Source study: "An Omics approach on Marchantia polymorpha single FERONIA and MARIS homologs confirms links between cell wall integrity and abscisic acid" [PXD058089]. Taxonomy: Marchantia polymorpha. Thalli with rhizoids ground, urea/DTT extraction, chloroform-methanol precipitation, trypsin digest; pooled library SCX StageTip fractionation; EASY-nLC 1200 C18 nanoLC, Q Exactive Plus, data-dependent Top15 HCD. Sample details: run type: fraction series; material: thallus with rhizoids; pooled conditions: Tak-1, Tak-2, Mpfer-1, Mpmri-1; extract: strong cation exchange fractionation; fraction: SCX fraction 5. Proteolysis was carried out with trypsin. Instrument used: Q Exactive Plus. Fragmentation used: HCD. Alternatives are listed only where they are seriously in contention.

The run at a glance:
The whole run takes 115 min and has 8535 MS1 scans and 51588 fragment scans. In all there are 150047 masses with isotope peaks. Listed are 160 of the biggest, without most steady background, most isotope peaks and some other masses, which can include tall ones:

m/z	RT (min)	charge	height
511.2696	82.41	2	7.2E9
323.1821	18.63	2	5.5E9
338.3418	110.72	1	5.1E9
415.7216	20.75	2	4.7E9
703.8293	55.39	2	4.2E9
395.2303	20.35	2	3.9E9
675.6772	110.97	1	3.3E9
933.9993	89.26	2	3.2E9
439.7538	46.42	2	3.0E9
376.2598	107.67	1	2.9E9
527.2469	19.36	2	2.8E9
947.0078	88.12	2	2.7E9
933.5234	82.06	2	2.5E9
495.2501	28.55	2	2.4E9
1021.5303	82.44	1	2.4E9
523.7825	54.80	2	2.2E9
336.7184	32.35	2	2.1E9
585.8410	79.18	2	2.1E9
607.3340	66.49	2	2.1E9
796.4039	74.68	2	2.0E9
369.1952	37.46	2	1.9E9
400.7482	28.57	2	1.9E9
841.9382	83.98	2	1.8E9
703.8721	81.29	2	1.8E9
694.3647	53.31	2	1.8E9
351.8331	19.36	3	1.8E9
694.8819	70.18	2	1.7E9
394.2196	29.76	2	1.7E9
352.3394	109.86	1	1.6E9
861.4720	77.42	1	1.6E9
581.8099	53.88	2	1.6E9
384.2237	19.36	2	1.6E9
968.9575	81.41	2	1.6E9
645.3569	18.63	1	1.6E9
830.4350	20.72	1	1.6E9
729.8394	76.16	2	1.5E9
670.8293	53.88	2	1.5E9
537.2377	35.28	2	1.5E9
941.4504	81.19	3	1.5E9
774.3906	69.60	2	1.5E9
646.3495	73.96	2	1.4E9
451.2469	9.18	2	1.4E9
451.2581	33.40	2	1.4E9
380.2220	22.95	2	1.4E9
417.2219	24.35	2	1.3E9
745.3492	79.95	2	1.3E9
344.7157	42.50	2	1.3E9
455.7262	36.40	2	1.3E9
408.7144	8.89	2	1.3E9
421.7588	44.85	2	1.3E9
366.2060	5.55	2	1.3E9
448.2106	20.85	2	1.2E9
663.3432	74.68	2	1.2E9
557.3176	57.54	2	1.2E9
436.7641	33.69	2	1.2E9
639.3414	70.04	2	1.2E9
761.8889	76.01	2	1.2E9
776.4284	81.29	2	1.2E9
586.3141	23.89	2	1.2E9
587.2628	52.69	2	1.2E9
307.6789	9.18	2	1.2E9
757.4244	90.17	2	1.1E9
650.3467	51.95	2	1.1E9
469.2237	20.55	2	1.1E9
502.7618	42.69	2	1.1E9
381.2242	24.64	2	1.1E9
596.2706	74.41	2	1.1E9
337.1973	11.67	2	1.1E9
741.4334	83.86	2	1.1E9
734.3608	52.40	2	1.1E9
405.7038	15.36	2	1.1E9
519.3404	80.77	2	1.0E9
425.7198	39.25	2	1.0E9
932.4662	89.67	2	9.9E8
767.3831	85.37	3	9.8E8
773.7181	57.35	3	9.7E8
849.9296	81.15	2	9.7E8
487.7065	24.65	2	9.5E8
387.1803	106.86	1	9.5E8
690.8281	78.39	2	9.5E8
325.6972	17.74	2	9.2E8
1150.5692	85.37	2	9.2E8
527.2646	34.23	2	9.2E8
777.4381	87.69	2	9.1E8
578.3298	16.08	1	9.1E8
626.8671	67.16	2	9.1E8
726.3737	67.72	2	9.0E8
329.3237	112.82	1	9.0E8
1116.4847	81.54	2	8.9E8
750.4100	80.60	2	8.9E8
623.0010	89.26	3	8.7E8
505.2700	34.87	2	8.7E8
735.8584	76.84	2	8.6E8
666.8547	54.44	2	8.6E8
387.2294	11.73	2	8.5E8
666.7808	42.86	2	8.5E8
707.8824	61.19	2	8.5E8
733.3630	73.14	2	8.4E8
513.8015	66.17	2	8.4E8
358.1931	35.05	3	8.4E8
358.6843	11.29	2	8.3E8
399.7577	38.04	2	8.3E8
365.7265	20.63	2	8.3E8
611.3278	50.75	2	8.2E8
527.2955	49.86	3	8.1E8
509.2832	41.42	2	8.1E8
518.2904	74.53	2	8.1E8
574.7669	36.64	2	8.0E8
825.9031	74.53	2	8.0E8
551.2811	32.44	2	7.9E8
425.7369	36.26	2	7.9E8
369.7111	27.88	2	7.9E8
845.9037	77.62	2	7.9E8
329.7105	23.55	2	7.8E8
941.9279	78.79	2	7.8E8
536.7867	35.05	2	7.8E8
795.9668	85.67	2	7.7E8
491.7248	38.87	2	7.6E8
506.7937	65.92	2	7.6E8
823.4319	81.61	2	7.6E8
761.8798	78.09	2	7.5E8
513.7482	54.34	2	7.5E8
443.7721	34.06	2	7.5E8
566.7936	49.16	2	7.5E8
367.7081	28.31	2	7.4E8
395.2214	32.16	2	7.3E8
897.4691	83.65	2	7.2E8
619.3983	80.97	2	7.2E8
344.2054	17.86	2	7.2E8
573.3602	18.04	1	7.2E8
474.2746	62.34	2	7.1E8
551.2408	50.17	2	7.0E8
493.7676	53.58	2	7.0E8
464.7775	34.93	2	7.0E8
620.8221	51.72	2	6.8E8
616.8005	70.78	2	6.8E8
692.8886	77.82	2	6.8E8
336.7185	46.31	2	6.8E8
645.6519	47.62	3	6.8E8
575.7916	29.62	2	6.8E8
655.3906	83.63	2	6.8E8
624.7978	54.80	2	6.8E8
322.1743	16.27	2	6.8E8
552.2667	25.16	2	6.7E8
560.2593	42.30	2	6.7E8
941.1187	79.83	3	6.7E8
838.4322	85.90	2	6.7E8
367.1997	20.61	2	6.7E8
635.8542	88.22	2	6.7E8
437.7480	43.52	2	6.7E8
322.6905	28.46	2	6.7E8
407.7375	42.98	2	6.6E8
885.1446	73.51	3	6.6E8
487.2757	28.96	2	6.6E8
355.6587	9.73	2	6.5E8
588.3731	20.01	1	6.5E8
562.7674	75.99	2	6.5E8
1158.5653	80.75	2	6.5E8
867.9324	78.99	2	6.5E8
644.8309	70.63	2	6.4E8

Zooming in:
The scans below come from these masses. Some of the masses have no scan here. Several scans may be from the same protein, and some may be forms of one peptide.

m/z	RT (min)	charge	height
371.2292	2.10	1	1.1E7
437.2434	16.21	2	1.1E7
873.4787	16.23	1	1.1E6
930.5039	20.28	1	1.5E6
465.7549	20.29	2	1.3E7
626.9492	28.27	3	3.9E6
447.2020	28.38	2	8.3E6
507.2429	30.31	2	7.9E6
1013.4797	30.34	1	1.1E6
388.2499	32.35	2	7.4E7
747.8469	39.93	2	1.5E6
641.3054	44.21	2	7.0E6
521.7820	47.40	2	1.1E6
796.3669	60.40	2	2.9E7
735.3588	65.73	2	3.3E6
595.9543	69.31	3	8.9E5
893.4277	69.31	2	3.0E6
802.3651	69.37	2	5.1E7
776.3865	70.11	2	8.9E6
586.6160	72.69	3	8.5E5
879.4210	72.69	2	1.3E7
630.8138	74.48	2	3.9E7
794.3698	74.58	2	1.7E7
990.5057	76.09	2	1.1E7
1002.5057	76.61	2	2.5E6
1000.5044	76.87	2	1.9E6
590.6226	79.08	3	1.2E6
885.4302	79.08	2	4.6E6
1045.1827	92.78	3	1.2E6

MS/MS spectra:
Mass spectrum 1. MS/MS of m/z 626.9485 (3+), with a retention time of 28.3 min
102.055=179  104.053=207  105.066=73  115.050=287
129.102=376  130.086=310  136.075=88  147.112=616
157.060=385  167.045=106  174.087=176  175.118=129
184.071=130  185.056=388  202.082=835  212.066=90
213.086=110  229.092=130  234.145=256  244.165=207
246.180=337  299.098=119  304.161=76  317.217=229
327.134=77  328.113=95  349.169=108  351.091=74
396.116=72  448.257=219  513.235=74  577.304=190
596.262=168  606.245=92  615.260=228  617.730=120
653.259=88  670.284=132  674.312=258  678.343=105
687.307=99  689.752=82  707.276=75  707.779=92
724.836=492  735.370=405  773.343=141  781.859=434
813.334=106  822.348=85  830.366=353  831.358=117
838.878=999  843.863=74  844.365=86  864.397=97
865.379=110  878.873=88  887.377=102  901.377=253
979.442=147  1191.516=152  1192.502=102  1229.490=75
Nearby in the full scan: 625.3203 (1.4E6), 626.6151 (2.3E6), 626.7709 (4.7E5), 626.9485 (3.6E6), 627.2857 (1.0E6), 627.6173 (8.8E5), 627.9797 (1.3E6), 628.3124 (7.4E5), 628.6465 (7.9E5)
Fragment matches: y1 +K at 147.112; y2 +V at 246.180; y3 +A at 317.217; y4 +M at 448.257; y5 +E at 577.304; y6 +T at 678.343; y7 +G at 735.370; y9 +DE at 979.442; y11 +PD at 1191.516; y11^2 at 596.262; y12^2 +R at 674.312; y13^2 +T at 724.836; y14^2 +N at 781.859; y15^2 +N at 838.878; b2 +SN at 202.082; y1-H2O at 129.102; y1-NH3 at 130.086; y14-NH3^2 at 773.343; y15-NH3^2 at 830.366; b2-H2O at 184.071; b2-NH3 at 185.056; b3-NH3 at 299.098; b6-NH3 at 670.284; b13-NH3^2 at 707.276; a2 at 174.087; internal PD at 213.086; internal NN at 229.092; internal PDD at 328.113; imm E at 102.055; imm M at 104.053; b13-NH3^2 isotope at 707.779
Top hit: SNNNTRPDDEGTEMAVK with an M+1 precursor
Assignment confidence: 99%
Source protein: NLGase (AXG93_632s1080, A0A176WHC6)

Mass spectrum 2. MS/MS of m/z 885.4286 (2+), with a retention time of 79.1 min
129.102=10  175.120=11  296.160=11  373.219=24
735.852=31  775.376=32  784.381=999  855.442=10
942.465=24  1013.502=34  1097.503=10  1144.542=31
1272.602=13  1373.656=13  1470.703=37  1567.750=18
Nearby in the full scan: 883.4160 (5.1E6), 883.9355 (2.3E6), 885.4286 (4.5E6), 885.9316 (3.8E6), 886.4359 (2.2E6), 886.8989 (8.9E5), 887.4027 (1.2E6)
Fragment matches: y1 +R at 175.120; y3 +PT at 373.219; y7 at 855.442; y8 +S at 942.465; y9 +A at 1013.502; y10 +M at 1144.542; y11 +Q at 1272.602; y12 +T at 1373.656; y13 +P at 1470.703; y13^2 at 735.852; y14 +P at 1567.750; y14^2 at 784.381; y14-H2O^2 at 775.376; internal TPP at 296.160
Top hit: TTPPTQMASSFTFPTR
Assignment confidence: 99%
Source protein: Nuclear pore complex protein NUP1 (Mp_3g05990, A0AAF6AXW0)

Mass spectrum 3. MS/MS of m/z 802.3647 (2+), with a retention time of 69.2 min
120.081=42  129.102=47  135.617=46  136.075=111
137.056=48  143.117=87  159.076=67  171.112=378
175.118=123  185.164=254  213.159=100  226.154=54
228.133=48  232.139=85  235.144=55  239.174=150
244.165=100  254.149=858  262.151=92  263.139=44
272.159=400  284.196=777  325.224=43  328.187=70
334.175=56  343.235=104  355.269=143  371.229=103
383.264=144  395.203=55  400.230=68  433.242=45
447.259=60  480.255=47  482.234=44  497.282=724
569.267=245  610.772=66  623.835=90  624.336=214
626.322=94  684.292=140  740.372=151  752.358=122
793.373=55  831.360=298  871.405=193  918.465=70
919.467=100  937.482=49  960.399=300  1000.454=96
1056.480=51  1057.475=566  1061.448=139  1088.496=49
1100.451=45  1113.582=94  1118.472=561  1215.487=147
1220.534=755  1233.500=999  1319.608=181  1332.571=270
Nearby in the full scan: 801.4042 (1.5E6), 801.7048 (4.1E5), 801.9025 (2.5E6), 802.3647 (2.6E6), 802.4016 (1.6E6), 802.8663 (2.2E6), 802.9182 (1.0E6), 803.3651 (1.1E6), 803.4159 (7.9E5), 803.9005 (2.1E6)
Fragment matches: y1 +R at 175.118; y2 +G at 232.139; y3 +Y at 395.203; y4 +S at 482.234; y5 +S at 569.267; y6 +D at 684.292; y7 +F at 831.360; y8 +E at 960.399; y9 +T at 1061.448; y10 +G at 1118.472; y11 +D at 1233.500; y12 +V at 1332.571; b2 +GT at 159.076; b3 +L at 272.159; b4 +V at 371.229; y10-H2O at 1100.451; y11-H2O at 1215.487; b3-H2O at 254.149; a3 at 244.165; a4 at 343.235; internal LV-CO at 185.164; internal LV at 213.159; internal LVD at 328.187; imm F at 120.081; imm Y at 136.075
Top hit: GTLVDGTEFDSSYGR
Assignment confidence: 99%
Source protein: a variant or close relative of peptidylprolyl isomerase (Mp_3g00760, A0AAF6AVZ9)
Probably co-isolated: VALVYGQMNEPPGAR/2 at m/z 801.41, with b2 at 171.112; b3 at 284.196; b4 at 383.264; y4 at 400.230; y5 at 497.282; y6 at 626.322; y8 at 871.405; y10 at 1056.480

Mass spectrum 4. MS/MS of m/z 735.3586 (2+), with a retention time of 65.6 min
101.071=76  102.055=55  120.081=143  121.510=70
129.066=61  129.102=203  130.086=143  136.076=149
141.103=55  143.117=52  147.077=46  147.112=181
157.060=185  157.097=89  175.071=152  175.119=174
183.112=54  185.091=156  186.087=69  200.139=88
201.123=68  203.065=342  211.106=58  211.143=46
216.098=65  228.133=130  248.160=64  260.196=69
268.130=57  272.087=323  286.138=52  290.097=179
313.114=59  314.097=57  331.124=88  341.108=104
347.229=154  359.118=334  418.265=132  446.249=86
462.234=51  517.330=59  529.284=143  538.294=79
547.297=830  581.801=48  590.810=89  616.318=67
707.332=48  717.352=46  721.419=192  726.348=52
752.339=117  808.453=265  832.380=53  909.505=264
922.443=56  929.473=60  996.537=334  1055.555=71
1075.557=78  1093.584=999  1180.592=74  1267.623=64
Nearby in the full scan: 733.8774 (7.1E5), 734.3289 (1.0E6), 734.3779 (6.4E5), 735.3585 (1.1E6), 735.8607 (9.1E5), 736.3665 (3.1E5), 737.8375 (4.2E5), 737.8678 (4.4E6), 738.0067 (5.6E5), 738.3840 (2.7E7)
Fragment matches: y1 +K at 147.112; y2 +L at 260.196; y3 +S at 347.229; y4 +A at 418.265; y5 +V at 517.330; y7 +GF at 721.419; y8 +S at 808.453; y9 +T at 909.505; y10 +S at 996.537; y11 +P at 1093.584; y11^2 at 547.297; y12^2 +S at 590.810; b2 +SD at 203.065; b3 +S at 290.097; y1-H2O at 129.102; y1-NH3 at 130.086; y9-H2O^2 at 446.249; y11-H2O^2 at 538.294; y12-H2O^2 at 581.801; b3-H2O at 272.087; b4-H2O at 359.118; a2 at 175.071; parent-H2O^2 at 726.348; internal SP-CO at 157.097; internal SL-H2O at 183.112; internal SP at 185.091; internal SL at 201.123; internal PST-H2O at 268.130; internal PST at 286.138; imm F at 120.081
Top hit: SDSSPSTSGFVASLK
Assignment confidence: 99%
Source protein: Nuclear pore complex protein NUP1 (Mp_3g05990, A0AAF6AXW0)

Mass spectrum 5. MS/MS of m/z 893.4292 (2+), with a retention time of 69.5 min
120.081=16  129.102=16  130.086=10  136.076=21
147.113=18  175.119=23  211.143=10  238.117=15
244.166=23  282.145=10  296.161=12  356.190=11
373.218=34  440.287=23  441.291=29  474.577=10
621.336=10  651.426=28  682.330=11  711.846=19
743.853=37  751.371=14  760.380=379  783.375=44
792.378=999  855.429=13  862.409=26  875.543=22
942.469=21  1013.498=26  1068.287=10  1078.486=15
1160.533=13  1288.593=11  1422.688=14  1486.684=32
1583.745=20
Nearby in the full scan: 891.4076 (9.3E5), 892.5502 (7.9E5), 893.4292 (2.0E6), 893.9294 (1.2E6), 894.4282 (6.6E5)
Compared with scan 2, the neutral mass is about 16.00 Da heavier. Shared peaks include scan 2's y1, y3, y7, y8 and y9. Moved by the same mass, divided by the ion's charge: scan 2's y10 to 1160.533, y11 to 1288.593, y13 to 1486.684, y13^2 to 743.853, y14 to 1583.745.
Fragment matches: y1 +R at 175.119; y3 +PT at 373.218; y5 +TF at 621.336; y7 +SF at 855.429; y8 +S at 942.469; y9 +A at 1013.498; y10 +M(+15.99) at 1160.533; y11 +Q at 1288.593; y13 +PT at 1486.684; y13^2 at 743.853; y14 +P at 1583.745; y14^2 at 792.378; y3-NH3 at 356.190; y6-NH3 at 751.371; y13-CH4SO at 1422.688; y14-CH4SO^2 at 760.380; y14-H2O^2 at 783.375; b3-H2O at 282.145; internal TPP at 296.161; imm F at 120.081
Top hit: TTPPTQM(+15.99)ASSFTFPTR
Assignment confidence: 99%
Source protein: Nuclear pore complex protein NUP1 (Mp_3g05990, A0AAF6AXW0)

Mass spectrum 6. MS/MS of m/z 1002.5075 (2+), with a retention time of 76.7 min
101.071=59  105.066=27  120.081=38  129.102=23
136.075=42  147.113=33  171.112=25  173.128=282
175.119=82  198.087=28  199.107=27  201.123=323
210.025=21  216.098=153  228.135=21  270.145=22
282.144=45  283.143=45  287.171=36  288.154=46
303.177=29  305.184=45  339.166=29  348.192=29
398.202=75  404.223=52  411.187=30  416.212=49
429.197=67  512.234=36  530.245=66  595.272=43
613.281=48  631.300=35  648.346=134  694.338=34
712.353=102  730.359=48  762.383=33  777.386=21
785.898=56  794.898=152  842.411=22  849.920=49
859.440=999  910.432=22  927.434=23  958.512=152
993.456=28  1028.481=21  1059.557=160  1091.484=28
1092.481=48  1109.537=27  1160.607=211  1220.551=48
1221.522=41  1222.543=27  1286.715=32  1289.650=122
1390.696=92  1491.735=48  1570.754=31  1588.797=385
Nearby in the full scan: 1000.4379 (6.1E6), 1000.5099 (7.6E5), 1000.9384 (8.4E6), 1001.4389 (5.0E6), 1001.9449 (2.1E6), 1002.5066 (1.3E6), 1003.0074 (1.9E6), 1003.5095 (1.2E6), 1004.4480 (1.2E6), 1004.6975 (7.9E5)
Fragment matches: y1 +R at 175.119; y2 +Q at 303.177; y3 +T at 404.223; y5 +PF at 648.346; y6 +N at 762.383; y7 +P at 859.440; y8 +V at 958.512; y9 +T at 1059.557; y10 +T at 1160.607; y11 +E at 1289.650; y12 +T at 1390.696; y13 +T at 1491.735; y14 +P at 1588.797; y14^2 at 794.898; b2 +SI at 201.123; b3 +S at 288.154; b4 +Q at 416.212; y7-NH3 at 842.411; y14-H2O^2 at 785.898; y15-H2O^2 at 849.920; b3-H2O at 270.145; b4-H2O at 398.202; b9-H2O at 927.434; b10-H2O at 1028.481; a2 at 173.128; internal PT-CO at 171.112; internal SQ-H2O at 198.087; internal PT at 199.107; internal SQ at 216.098; internal PTTE at 429.197; internal PTTET at 530.245; imm Q at 101.071; imm F at 120.081
Top hit: SISQPTTETTVPNPFTQR
Assignment confidence: 99%
Source protein: Nuclear pore complex protein NUP1 (Mp_3g05990, A0AAF6AXW0)

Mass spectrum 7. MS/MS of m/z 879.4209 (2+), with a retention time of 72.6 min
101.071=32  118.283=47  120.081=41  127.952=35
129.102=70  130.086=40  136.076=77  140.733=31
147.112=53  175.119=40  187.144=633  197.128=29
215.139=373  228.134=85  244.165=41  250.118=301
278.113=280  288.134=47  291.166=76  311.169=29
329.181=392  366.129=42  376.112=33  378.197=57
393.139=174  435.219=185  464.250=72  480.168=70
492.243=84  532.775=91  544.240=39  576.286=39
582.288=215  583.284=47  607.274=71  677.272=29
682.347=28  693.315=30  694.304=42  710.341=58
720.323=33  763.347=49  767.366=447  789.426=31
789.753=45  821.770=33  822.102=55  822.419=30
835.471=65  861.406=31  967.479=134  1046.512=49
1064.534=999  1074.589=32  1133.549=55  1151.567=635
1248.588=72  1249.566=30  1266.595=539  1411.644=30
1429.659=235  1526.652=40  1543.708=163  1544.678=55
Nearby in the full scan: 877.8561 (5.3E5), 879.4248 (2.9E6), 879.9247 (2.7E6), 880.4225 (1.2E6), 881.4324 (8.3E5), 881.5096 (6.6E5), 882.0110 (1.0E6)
Fragment matches: y1 +K at 147.112; y3 +GS at 291.166; y4 +S at 378.197; y5 +G at 435.219; y6 +F at 582.288; y7 +Q at 710.341; y8 +G at 767.366; y10 +SL at 967.479; y11 +P at 1064.534; y11^2 at 532.775; y12 +S at 1151.567; y12^2 at 576.286; y13 +D at 1266.595; y14 +Y at 1429.659; y15 +N at 1543.708; b2 +TL at 215.139; b3 +N at 329.181; b4 +Y at 492.243; b5 +D at 607.274; b6 +S at 694.304; y1-H2O at 129.102; y1-NH3 at 130.086; y7-NH3 at 693.315; y12-H2O at 1133.549; y13-H2O at 1248.588; y13-NH3 at 1249.566; y14-H2O at 1411.644; y15-H2O^2 at 763.347; b2-H2O at 197.128; b3-H2O at 311.169; b6-NH3 at 677.272; a2 at 187.144; a4 at 464.250; internal LN at 228.134; internal NY-CO at 250.118; internal NY at 278.113; internal YDS at 366.129; internal NYD at 393.139; internal NYDS at 480.168; imm Q at 101.071; imm F at 120.081; imm Y at 136.076
Top hit: TLNYDSPSLGQFGSGSK
Assignment confidence: 99%
Source protein: Nuclear pore complex protein NUP1 (Mp_3g05990, A0AAF6AXW0)

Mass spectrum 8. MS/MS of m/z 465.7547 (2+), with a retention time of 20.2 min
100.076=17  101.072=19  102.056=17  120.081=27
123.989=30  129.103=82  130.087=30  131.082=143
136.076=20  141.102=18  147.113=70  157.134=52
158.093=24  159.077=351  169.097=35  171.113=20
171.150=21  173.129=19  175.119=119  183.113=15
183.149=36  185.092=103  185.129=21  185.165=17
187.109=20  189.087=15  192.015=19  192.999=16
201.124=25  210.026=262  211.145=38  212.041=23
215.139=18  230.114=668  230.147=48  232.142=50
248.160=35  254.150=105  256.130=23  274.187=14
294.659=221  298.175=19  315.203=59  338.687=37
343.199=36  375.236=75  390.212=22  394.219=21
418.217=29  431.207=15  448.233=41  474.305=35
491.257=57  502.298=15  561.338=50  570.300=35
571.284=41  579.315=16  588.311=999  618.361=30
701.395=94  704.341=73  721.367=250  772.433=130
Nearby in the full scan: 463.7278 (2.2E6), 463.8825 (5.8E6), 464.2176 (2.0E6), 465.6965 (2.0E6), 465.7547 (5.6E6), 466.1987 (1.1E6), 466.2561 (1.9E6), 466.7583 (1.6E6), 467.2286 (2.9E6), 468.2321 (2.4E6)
Fragment matches: y1 +R at 175.119; y3 +SQ at 390.212; y4 +T at 491.257; y5 +P at 588.311; y5^2 at 294.659; y6 +L at 701.395; y7 +A at 772.433; b2 +SA at 159.077; b3 +A at 230.114; b4 +L at 343.199; y1-NH3 at 158.093; y5-H2O at 570.300; y5-NH3 at 571.284; a2 at 131.082; a4 at 315.203; internal AL-CO at 157.134; internal LP-CO at 183.149; internal AL at 185.129; internal TS at 189.087; internal LP at 211.145; imm Q at 101.072
Top hit: SAALPTSQR
Assignment confidence: 99%
Source protein: Nuclear pore complex protein NUP1 (Mp_3g05990, A0AAF6AXW0)

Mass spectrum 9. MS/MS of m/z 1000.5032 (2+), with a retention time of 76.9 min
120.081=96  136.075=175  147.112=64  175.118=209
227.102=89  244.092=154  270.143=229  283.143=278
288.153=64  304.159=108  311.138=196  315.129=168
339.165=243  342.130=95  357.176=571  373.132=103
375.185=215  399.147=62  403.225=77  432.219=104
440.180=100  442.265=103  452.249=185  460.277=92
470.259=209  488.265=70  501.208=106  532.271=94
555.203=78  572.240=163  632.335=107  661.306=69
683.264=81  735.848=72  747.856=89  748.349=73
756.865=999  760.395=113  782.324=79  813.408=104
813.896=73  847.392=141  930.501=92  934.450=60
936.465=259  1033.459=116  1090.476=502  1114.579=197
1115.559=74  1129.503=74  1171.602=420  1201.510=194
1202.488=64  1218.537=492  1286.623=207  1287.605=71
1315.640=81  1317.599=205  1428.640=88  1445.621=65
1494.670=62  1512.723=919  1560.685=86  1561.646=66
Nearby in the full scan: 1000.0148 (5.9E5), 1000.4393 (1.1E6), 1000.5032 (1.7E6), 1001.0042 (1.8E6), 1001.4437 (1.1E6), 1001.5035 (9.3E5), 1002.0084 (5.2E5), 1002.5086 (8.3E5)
Fragment matches: y1 +R at 175.118; y2 +E at 304.159; y3 +Q at 432.219; y5 +SI at 632.335; y6 +Q at 760.395; y8 +GI at 930.501; y10 +PS at 1114.579; y11 +G at 1171.602; y12 +N(+0.98) at 1286.623; y14 +PE at 1512.723; y14^2 at 756.865; y15^2 +L at 813.408; b3 +SSL at 288.153; b4 +S at 375.185; b5 +L at 488.265; y14-H2O^2 at 747.856; y14-NH3^2 at 748.349; b3-H2O at 270.143; b4-H2O at 357.176; b5-H2O at 470.259; a5 at 460.277; internal PE at 227.102; internal PEN(+0.98) at 342.130; internal PEN(+0.98)G at 399.147; internal IQSI at 442.265
Top hit: SSLSLPEN(+0.98)GPSGIQSIQER
Assignment confidence: 99%
Source protein: Nuclear pore complex protein NUP1 (Mp_3g05990, A0AAF6AXW0)

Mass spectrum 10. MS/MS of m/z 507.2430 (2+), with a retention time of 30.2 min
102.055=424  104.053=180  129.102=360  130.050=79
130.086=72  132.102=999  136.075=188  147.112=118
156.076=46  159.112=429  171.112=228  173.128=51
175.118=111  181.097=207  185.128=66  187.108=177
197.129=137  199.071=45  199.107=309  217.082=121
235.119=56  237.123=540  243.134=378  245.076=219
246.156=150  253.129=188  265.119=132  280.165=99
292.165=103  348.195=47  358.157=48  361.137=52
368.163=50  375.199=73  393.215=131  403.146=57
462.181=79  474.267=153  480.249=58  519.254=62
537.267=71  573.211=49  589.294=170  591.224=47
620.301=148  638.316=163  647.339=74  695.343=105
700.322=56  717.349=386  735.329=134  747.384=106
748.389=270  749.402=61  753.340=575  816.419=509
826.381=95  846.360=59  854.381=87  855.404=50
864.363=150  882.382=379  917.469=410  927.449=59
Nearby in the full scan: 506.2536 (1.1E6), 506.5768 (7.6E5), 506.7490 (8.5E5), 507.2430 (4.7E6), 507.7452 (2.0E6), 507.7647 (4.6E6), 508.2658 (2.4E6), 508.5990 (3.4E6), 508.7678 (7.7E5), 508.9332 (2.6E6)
Fragment matches: y1 +L at 132.102; b2 +KY at 292.165; b3 +T at 393.215; b4 +S at 480.249; b5 +G at 537.267; b6 +T at 638.316; b7 +D at 753.340; b8 +E at 882.382; y2-H2O at 243.134; y3-H2O at 358.157; b3-H2O at 375.199; b5-H2O at 519.254; b6-H2O at 620.301; b7-H2O at 735.329; b7-H2O^2 at 368.163; b8-H2O at 864.363; internal SGTD at 361.137; internal GTDE at 403.146; imm E at 102.055; imm Y at 136.075
Top hit: KYTSGTDEL
Assignment confidence: 99%
Source protein: peptidylprolyl isomerase (Mp_3g00760, A0AAF6AVZ9)

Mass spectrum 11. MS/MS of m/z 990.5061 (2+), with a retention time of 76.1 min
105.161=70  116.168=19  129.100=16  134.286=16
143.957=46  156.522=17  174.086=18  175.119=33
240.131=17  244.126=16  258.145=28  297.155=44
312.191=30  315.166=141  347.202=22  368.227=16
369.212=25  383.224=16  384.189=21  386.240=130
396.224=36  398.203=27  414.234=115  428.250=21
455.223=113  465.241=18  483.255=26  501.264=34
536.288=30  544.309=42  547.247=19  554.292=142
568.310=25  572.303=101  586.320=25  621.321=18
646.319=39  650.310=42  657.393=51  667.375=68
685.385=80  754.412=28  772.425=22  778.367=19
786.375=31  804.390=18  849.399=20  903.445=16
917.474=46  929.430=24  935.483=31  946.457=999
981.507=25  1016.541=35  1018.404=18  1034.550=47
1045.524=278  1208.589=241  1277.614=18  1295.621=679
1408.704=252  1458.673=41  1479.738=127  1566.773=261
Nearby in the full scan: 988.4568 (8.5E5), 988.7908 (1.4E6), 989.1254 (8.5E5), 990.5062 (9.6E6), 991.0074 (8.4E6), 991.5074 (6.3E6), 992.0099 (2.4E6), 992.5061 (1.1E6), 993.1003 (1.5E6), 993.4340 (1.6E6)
Fragment matches: y1 +R at 175.119; y3 +TA at 347.202; y6 +SSE at 650.310; y7 +Q at 778.367; y8 +A at 849.399; y9 +P at 946.457; y10 +V at 1045.524; y11 +Y at 1208.589; y12 +S at 1295.621; y13 +I at 1408.704; y14 +A at 1479.738; y15 +S at 1566.773; b3 +SGL at 258.145; b4 +G at 315.166; b5 +V at 414.234; b6 +S at 501.264; b7 +A at 572.303; b8 +I at 685.385; b9 +S at 772.425; b10 +Y at 935.483; b11 +V at 1034.550; y9-NH3 at 929.430; y12-H2O at 1277.614; b3-H2O at 240.131; b4-H2O at 297.155; b5-H2O at 396.224; b6-H2O at 483.255; b7-H2O at 554.292; b8-H2O at 667.375; b9-H2O at 754.412; b10-H2O at 917.474; b11-H2O at 1016.541; a5 at 386.240; a7 at 544.309; a8 at 657.393; parent-H2O^2 at 981.507; internal PAQS at 384.189
Top hit: SGLGVSAISYVPAQSSETAR
Assignment confidence: 99%
Source protein: Nuclear pore complex protein NUP1 (Mp_3g05990, A0AAF6AXW0)

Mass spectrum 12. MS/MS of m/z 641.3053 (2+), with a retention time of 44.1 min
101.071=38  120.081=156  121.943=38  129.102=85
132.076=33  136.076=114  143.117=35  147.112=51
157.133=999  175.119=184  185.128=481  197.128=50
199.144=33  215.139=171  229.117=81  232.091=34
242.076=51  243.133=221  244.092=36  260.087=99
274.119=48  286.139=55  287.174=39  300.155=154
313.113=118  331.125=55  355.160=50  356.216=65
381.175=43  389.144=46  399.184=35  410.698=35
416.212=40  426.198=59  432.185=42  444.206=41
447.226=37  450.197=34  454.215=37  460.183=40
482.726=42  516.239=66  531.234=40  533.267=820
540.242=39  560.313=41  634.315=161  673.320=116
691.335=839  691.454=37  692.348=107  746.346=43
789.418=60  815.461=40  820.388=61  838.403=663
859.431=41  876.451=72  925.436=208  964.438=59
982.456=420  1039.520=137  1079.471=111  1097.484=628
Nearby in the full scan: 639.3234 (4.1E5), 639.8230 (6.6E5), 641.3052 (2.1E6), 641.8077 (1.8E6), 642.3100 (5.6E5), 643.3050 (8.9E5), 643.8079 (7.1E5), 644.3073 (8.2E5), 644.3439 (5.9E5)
Fragment matches: y1 +R at 175.119; y5 at 533.267; y6 +T at 634.315; y7 +G at 691.335; y8 +F at 838.403; y9 +S at 925.436; y10 +G at 982.456; y11 +D at 1097.484; b2 +AL at 185.128; b3 +D at 300.155; b5 +GS at 444.206; y5-NH3 at 516.239; y7-H2O at 673.320; y8-H2O at 820.388; y8-H2O^2 at 410.698; y9-H2O^2 at 454.215; y10-H2O at 964.438; y10-H2O^2 at 482.726; y11-H2O at 1079.471; y11-H2O^2 at 540.242; b5-H2O at 426.198; a2 at 157.133; a5 at 416.212; internal LD at 229.117; internal DGS-H2O at 242.076; internal DGS at 260.087; internal LDG at 286.139; imm F at 120.081
Top hit: ALDGSFGTPSSSR
Assignment confidence: 99%
Source protein: Nuclear pore complex protein NUP1 (Mp_3g05990, A0AAF6AXW0)
Probably co-isolated: IEYSTQLNASR/2 at m/z 641.33, with b2 at 243.133; y5 at 560.313; y7 at 789.418; y8 at 876.451; y9 at 1039.520

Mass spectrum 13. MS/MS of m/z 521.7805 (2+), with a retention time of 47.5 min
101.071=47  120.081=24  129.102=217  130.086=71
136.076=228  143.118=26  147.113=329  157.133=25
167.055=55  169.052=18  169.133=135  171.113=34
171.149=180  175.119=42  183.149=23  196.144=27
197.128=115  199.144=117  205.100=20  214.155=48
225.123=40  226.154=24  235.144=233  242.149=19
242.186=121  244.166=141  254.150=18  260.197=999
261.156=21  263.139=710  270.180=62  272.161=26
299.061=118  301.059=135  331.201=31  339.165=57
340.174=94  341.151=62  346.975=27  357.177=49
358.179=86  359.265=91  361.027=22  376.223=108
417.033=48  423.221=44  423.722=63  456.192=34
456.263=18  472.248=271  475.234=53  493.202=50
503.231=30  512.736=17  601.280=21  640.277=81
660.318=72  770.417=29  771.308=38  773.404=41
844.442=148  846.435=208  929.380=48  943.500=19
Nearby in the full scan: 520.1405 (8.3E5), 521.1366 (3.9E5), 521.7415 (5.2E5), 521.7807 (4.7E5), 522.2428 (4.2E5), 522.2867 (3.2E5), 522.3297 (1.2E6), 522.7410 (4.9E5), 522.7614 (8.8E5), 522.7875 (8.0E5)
Fragment matches: y1 +K at 147.113; y2 +N at 261.156; y7 at 846.435; y7^2 at 423.722; y8^2 +P at 472.248; b2 +VP at 197.128; y1-H2O at 129.102; y1-NH3 at 130.086; a2 at 169.133; internal PPID at 423.221; imm Y at 136.076
Top hit: VPPIDPYNK
Assignment confidence: 50%
Runners-up: something unlisted (50%)
Source protein: NLGase (AXG93_632s1080, A0A176WHC6), if the peptide is right
Probably co-isolated: VVAISVDDPK/2 at m/z 521.79, with b2 at 199.144; y2 at 244.166; b3 at 270.180; y6 at 660.318; y7 at 773.404; y8 at 844.442

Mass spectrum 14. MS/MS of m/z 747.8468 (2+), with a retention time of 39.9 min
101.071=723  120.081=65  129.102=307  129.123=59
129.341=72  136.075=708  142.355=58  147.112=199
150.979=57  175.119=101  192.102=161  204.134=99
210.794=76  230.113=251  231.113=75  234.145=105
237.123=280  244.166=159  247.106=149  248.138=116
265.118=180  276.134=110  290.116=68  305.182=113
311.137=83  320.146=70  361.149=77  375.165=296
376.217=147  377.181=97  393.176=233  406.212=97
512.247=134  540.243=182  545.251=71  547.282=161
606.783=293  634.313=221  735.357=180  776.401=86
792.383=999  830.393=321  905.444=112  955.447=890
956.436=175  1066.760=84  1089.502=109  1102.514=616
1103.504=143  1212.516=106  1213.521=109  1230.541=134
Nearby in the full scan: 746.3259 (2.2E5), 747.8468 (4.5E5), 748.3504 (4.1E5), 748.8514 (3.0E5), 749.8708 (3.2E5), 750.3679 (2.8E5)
Fragment matches: y1 +K at 147.112; y2 +S at 234.145; y3 +A at 305.182; y4 +A at 376.217; y6 +GN at 547.282; y7 +S at 634.313; y8 +T at 735.357; y9 +G at 792.383; y10 +Y at 955.447; y11 +F at 1102.514; b2 +YT at 265.118; b3 +Q at 393.176; b4 +F at 540.243; y1-H2O at 129.102; y12-H2O^2 at 606.783; b2-H2O at 247.106; b3-H2O at 375.165; a2 at 237.123; a4 at 512.247; internal TQ at 230.113; internal QF-CO at 248.138; internal QF at 276.134; internal FY at 311.137; internal TQF at 377.181; imm Q at 101.071; imm F at 120.081; imm Y at 136.075
Top hit: YTQFYGTSGNAASK
Assignment confidence: 99%
Source protein: NLGase (AXG93_632s1080, A0A176WHC6)

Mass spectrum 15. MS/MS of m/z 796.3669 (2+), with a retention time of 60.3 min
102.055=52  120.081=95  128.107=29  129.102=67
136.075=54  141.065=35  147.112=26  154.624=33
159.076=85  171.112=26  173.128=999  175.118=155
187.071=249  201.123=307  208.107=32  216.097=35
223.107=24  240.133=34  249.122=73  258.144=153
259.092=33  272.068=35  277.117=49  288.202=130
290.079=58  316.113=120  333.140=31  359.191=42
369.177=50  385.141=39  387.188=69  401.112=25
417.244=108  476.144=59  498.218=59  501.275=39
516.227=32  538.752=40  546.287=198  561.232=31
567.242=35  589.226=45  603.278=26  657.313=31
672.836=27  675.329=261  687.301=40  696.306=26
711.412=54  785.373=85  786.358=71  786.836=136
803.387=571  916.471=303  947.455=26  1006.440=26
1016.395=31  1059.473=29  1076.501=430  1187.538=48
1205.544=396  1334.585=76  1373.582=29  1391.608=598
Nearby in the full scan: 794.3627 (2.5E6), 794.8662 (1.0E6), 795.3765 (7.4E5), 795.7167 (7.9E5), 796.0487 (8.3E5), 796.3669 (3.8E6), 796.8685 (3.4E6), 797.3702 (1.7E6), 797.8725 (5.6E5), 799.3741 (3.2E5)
Fragment matches: y1 +R at 175.118; y2 +L at 288.202; y3 +E at 417.244; y4 +E at 546.287; y5 +E at 675.329; y6 +Q at 803.387; y7 +I at 916.471; y8 +C(+57.02) at 1076.501; y8^2 at 538.752; y9 +E at 1205.544; y9^2 at 603.278; y10 +E at 1334.585; y11 +G at 1391.608; y11^2 at 696.306; b2 +SI at 201.123; b3 +G at 258.144; b4 +E at 387.188; b5 +E at 516.227; y5-H2O at 657.313; y6-H2O at 785.373; y6-NH3 at 786.358; y8-NH3 at 1059.473; y9-H2O at 1187.538; y11-H2O^2 at 687.301; b3-H2O at 240.133; b4-H2O at 369.177; b5-H2O at 498.218; a2 at 173.128; a4 at 359.191; internal GE-CO at 159.076; internal IG at 171.112; internal GE at 187.071; internal EE at 259.092; internal EC(+57.02)-H2O at 272.068; internal EC(+57.02) at 290.079; internal GEE at 316.113; internal GEEC(+57.02) at 476.144; imm E at 102.055
Top hit: SIGEEC(+57.02)IQEEELR
Assignment confidence: 99%
Source protein: tyrosine--tRNA ligase (AXG93_146s1450, A0A176W7M9)

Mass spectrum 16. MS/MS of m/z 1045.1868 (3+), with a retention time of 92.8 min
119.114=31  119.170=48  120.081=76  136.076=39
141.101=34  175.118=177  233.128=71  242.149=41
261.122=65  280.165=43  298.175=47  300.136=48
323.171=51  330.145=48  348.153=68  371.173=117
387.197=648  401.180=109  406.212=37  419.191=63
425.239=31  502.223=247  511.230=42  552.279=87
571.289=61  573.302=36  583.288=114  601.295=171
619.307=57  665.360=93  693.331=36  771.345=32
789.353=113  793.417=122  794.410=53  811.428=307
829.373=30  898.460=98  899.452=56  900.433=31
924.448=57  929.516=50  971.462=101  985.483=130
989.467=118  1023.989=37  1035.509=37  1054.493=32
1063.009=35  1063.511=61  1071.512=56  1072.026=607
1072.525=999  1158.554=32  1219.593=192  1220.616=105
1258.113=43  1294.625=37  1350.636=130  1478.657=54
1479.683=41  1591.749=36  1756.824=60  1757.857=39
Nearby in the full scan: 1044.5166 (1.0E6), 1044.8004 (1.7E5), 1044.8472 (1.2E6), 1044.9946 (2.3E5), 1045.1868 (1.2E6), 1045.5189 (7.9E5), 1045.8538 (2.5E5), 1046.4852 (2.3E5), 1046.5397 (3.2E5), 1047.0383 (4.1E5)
Fragment matches: y1 +R at 175.118; y3 +PD at 387.197; y4 +D at 502.223; y5 +V at 601.295; y7 +PL at 811.428; y8 +S at 898.460; y9 +S at 985.483; y10 +S at 1072.525; y11 +F at 1219.593; y12 +M at 1350.636; y19^2 at 1072.026; b3 +SLP at 298.175; b6 +YSA at 619.307; b10 at 989.467; y5-H2O at 583.288; y7-H2O at 793.417; y7-NH3 at 794.410; y19-H2O^2 at 1063.009; y19-NH3^2 at 1063.511; b3-H2O at 280.165; b9-H2O at 900.433; b10-H2O at 971.462; internal PY-CO at 233.128; internal QL at 242.149; internal PY at 261.122; internal APM at 300.136; internal PPQ at 323.171; internal PYS-H2O at 330.145; internal PYS at 348.153; internal APMA at 371.173; internal PYSA at 419.191; internal PLVD at 425.239; internal PPQTQ at 552.279; internal PPQTQL at 665.360; imm F at 120.081; imm Y at 136.076
Top hit: SLPYSAPMAAPPQTQLQMFSSSPLVDPDR with an M+2 precursor
Assignment confidence: 90%
Source protein: Nuclear pore complex protein NUP1 (Mp_3g05990, A0AAF6AXW0)

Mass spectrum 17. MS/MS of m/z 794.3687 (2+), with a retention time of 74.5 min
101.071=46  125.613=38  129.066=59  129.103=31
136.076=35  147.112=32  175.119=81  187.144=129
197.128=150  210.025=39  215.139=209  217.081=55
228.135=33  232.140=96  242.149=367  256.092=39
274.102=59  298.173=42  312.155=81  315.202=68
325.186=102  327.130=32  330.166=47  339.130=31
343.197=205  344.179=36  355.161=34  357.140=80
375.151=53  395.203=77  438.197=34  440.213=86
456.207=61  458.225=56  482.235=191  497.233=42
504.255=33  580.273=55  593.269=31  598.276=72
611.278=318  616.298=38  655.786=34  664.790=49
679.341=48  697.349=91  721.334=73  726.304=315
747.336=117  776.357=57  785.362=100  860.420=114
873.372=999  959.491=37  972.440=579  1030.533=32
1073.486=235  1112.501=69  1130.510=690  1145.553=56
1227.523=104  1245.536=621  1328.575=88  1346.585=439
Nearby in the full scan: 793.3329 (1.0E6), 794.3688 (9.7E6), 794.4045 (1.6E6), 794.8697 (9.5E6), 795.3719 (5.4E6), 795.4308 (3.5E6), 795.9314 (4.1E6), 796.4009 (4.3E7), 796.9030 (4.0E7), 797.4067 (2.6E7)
Fragment matches: y1 +R at 175.119; y2 +G at 232.140; y3 +Y at 395.203; y4 +S at 482.235; y5 +E at 611.278; y6 +D at 726.304; y7 +F at 873.372; y8 +V at 972.440; y9 +T at 1073.486; y10 +G at 1130.510; y11 +D at 1245.536; y12 +T at 1346.585; b2 +GA at 129.066; b3 +L at 242.149; b4 +T at 343.197; b5 +D at 458.225; b7 +GT at 616.298; y5-H2O at 593.269; y10-H2O at 1112.501; y11-H2O at 1227.523; y12-H2O at 1328.575; y12-H2O^2 at 664.790; y13-H2O^2 at 721.334; b4-H2O at 325.186; b5-H2O at 440.213; b6-H2O at 497.233; b8-H2O at 697.349; a2 at 101.071; a4 at 315.202; parent-H2O^2 at 785.362; internal LT-CO at 187.144; internal LT-H2O at 197.128; internal LT at 215.139; internal TD at 217.081; internal TDG-H2O at 256.092; internal TDG at 274.102; internal LTD-H2O at 312.155; internal LTD at 330.166; internal TDGT at 375.151; imm Y at 136.076
Top hit: GALTDGTVFDESYGR
Assignment confidence: 99%
Source protein: peptidylprolyl isomerase (Mp_3g00760, A0AAF6AVZ9)

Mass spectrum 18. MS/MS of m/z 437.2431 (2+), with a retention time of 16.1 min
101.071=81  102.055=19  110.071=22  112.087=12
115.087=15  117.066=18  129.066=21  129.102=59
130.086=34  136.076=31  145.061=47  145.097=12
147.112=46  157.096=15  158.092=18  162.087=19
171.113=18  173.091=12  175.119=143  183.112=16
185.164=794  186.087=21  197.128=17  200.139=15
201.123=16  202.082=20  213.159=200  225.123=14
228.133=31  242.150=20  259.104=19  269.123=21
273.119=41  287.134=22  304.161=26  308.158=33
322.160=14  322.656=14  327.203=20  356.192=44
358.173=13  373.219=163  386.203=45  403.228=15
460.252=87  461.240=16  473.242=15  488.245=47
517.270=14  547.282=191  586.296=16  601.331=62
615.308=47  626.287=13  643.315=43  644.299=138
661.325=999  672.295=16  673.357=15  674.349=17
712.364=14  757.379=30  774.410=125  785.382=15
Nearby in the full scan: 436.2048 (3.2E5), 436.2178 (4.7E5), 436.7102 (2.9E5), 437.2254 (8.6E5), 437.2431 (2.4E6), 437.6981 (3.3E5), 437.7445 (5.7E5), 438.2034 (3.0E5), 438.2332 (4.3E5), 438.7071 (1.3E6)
Fragment matches: y1 +R at 175.119; y2 +E at 304.161; y3 +V at 403.228; y4 +G at 460.252; y5 +S at 547.282; y6 +N at 661.325; y7 +I at 774.410; b2 +VI at 213.159; b3 +N at 327.203; y1-NH3 at 158.092; y2-NH3 at 287.134; y3-NH3 at 386.203; y6-H2O at 643.315; y6-NH3 at 644.299; y6-H2O^2 at 322.160; y6-NH3^2 at 322.656; y7-NH3 at 757.379; a2 at 185.164; internal SG-CO at 117.066; internal GV-CO at 129.102; internal SG at 145.061; internal GV at 157.096; internal IN-CO at 200.139; internal NS at 202.082; internal IN at 228.133; internal NSG at 259.104; internal NSGV at 358.173; imm E at 102.055; imm R-NH3 at 112.087
Top hit: VINSGVER
Assignment confidence: 99%
Source protein: Nuclear pore complex protein NUP1 (Mp_3g05990, A0AAF6AXW0)

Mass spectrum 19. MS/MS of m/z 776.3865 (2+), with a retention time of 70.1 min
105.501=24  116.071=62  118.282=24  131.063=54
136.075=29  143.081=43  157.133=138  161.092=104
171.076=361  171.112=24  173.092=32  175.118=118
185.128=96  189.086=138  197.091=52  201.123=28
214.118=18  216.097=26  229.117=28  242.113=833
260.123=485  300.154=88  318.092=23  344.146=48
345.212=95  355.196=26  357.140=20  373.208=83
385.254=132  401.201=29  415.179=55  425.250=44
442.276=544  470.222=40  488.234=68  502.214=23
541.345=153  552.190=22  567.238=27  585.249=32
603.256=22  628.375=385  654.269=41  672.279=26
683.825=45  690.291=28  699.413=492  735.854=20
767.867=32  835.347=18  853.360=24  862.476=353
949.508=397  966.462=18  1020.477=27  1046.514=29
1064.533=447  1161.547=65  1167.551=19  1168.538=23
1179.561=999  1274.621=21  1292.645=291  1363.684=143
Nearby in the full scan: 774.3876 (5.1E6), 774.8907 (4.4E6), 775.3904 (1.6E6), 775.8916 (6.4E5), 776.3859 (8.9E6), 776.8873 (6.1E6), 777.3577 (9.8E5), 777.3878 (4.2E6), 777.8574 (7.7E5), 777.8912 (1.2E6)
Fragment matches: y1 +R at 175.118; y3 +PI at 385.254; y4 +G at 442.276; y5 +V at 541.345; y6 +S at 628.375; y7 +A at 699.413; y8 +Y at 862.476; y9 +S at 949.508; y10 +D at 1064.533; y11 +D at 1179.561; y12 +L at 1292.645; y13 +A at 1363.684; b2 +ST at 189.086; b3 +A at 260.123; b4 +L at 373.208; b5 +D at 488.234; b6 +D at 603.256; b7 +S at 690.291; b8 +Y at 853.360; y4-NH3 at 425.250; y11-H2O at 1161.547; b2-H2O at 171.076; b3-H2O at 242.113; b4-H2O at 355.196; b5-H2O at 470.222; b6-H2O at 585.249; b7-H2O at 672.279; b8-H2O at 835.347; a2 at 161.092; a4 at 345.212; parent-NH3^2 at 767.867; internal AL-CO at 157.133; internal TA at 173.092; internal AL at 185.128; internal LD-CO at 201.123; internal LD at 229.117; internal ALD at 300.154; internal DDS at 318.092; internal LDD at 344.146; internal TALD at 401.201; internal ALDD at 415.179; imm Y at 136.075
Top hit: STALDDSYASVGPIR
Assignment confidence: 99%
Source protein: Nuclear pore complex protein NUP1 (Mp_3g05990, A0AAF6AXW0)

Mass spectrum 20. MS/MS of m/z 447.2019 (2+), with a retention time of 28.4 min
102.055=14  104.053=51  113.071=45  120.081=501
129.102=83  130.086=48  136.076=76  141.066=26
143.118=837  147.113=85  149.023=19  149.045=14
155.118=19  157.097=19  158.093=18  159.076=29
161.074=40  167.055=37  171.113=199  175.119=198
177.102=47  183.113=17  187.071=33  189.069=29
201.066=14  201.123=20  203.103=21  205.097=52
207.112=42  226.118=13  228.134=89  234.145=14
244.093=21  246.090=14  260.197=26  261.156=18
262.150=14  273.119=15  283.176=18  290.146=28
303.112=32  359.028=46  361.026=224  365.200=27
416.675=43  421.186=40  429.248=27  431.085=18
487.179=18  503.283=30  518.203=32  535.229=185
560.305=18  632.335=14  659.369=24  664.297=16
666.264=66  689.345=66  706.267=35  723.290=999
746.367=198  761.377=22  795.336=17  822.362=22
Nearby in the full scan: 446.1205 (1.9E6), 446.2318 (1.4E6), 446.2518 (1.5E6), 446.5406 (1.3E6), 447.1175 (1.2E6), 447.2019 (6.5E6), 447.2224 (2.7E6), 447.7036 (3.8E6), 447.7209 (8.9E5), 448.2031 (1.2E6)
Fragment matches: y1 +R at 175.119; y2 +D at 290.146; y3 +M at 421.186; y4 +N at 535.229; y5 +M at 666.264; y6 +G at 723.290; y7 +V at 822.362; b2 +AV at 171.113; b3 +G at 228.134; y1-NH3 at 158.093; y2-NH3 at 273.119; y4-NH3 at 518.203; y6-NH3 at 706.267; a2 at 143.118; internal VG-CO at 129.102; internal VG at 157.097; internal GM-CO at 161.074; internal GM at 189.069; internal MN at 246.090; internal GMN at 303.112; imm M at 104.053
Top hit: AVGMNMDR
Assignment confidence: 99%
Source protein: tyrosine--tRNA ligase (AXG93_146s1450, A0A176W7M9)

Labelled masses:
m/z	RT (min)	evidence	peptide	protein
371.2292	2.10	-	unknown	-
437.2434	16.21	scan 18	VINSGVER	Nuclear pore complex protein NUP1 (A0AAF6AXW0)
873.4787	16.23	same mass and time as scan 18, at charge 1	VINSGVER	Nuclear pore complex protein NUP1 (A0AAF6AXW0)
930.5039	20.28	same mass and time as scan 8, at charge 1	SAALPTSQR	Nuclear pore complex protein NUP1 (A0AAF6AXW0)
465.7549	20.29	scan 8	SAALPTSQR	Nuclear pore complex protein NUP1 (A0AAF6AXW0)
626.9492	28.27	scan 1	SNNNTRPDDEGTEMAVK with an M+1 precursor	NLGase (A0A176WHC6)
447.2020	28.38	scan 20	AVGMNMDR	tyrosine--tRNA ligase (A0A176W7M9)
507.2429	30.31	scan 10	KYTSGTDEL	peptidylprolyl isomerase (A0AAF6AVZ9)
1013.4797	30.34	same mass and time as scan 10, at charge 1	KYTSGTDEL	peptidylprolyl isomerase (A0AAF6AVZ9)
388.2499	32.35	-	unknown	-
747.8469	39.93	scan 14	YTQFYGTSGNAASK	NLGase (A0A176WHC6)
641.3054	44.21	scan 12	ALDGSFGTPSSSR	Nuclear pore complex protein NUP1 (A0AAF6AXW0)
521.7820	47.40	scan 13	VPPIDPYNK (only a guess)	NLGase (A0A176WHC6), if the peptide is right
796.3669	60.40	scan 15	SIGEEC(+57.02)IQEEELR	tyrosine--tRNA ligase (A0A176W7M9)
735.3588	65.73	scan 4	SDSSPSTSGFVASLK	Nuclear pore complex protein NUP1 (A0AAF6AXW0)
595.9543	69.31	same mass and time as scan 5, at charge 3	TTPPTQM(+15.99)ASSFTFPTR	Nuclear pore complex protein NUP1 (A0AAF6AXW0)
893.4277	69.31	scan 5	TTPPTQM(+15.99)ASSFTFPTR	Nuclear pore complex protein NUP1 (A0AAF6AXW0)
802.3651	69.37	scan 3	GTLVDGTEFDSSYGR	a variant or close relative of peptidylprolyl isomerase (A0AAF6AVZ9)
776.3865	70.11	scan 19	STALDDSYASVGPIR	Nuclear pore complex protein NUP1 (A0AAF6AXW0)
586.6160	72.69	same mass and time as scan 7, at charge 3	TLNYDSPSLGQFGSGSK	Nuclear pore complex protein NUP1 (A0AAF6AXW0)
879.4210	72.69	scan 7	TLNYDSPSLGQFGSGSK	Nuclear pore complex protein NUP1 (A0AAF6AXW0)
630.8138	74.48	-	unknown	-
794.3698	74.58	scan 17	GALTDGTVFDESYGR	peptidylprolyl isomerase (A0AAF6AVZ9)
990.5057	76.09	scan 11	SGLGVSAISYVPAQSSETAR	Nuclear pore complex protein NUP1 (A0AAF6AXW0)
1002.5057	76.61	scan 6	SISQPTTETTVPNPFTQR	Nuclear pore complex protein NUP1 (A0AAF6AXW0)
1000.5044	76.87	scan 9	SSLSLPEN(+0.98)GPSGIQSIQER	Nuclear pore complex protein NUP1 (A0AAF6AXW0)
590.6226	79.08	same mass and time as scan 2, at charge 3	TTPPTQMASSFTFPTR	Nuclear pore complex protein NUP1 (A0AAF6AXW0)
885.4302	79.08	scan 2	TTPPTQMASSFTFPTR	Nuclear pore complex protein NUP1 (A0AAF6AXW0)
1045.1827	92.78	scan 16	SLPYSAPMAAPPQTQLQMFSSSPLVDPDR with an M+2 precursor	Nuclear pore complex protein NUP1 (A0AAF6AXW0)

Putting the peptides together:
- Scans 1 and 14: 2 peptides of NLGase (AXG93_632s1080, A0A176WHC6). These scans cover residues 402-415 and 555-571 of its 1034 residues. Scan 13 may belong here too.
- Scans 2, 4, 5, 6, 7, 8, 9, 11, 12, 16, 18 and 19: 11 peptides of Nuclear pore complex protein NUP1 (Mp_3g05990, A0AAF6AXW0). These scans cover residues 20-48, 218-225, 397-409, 428-442, 483-491, 502-521, 588-604, 618-636, 752-767, 851-868 and 909-923 of its 1419 residues.
- Scans 3, 10 and 17: 3 peptides of peptidylprolyl isomerase (Mp_3g00760, A0AAF6AVZ9) or of its close relatives.
- Scans 15 and 20: 2 peptides of tyrosine--tRNA ligase (AXG93_146s1450, A0A176W7M9). These scans cover residues 48-60 and 138-145 of its 347 residues.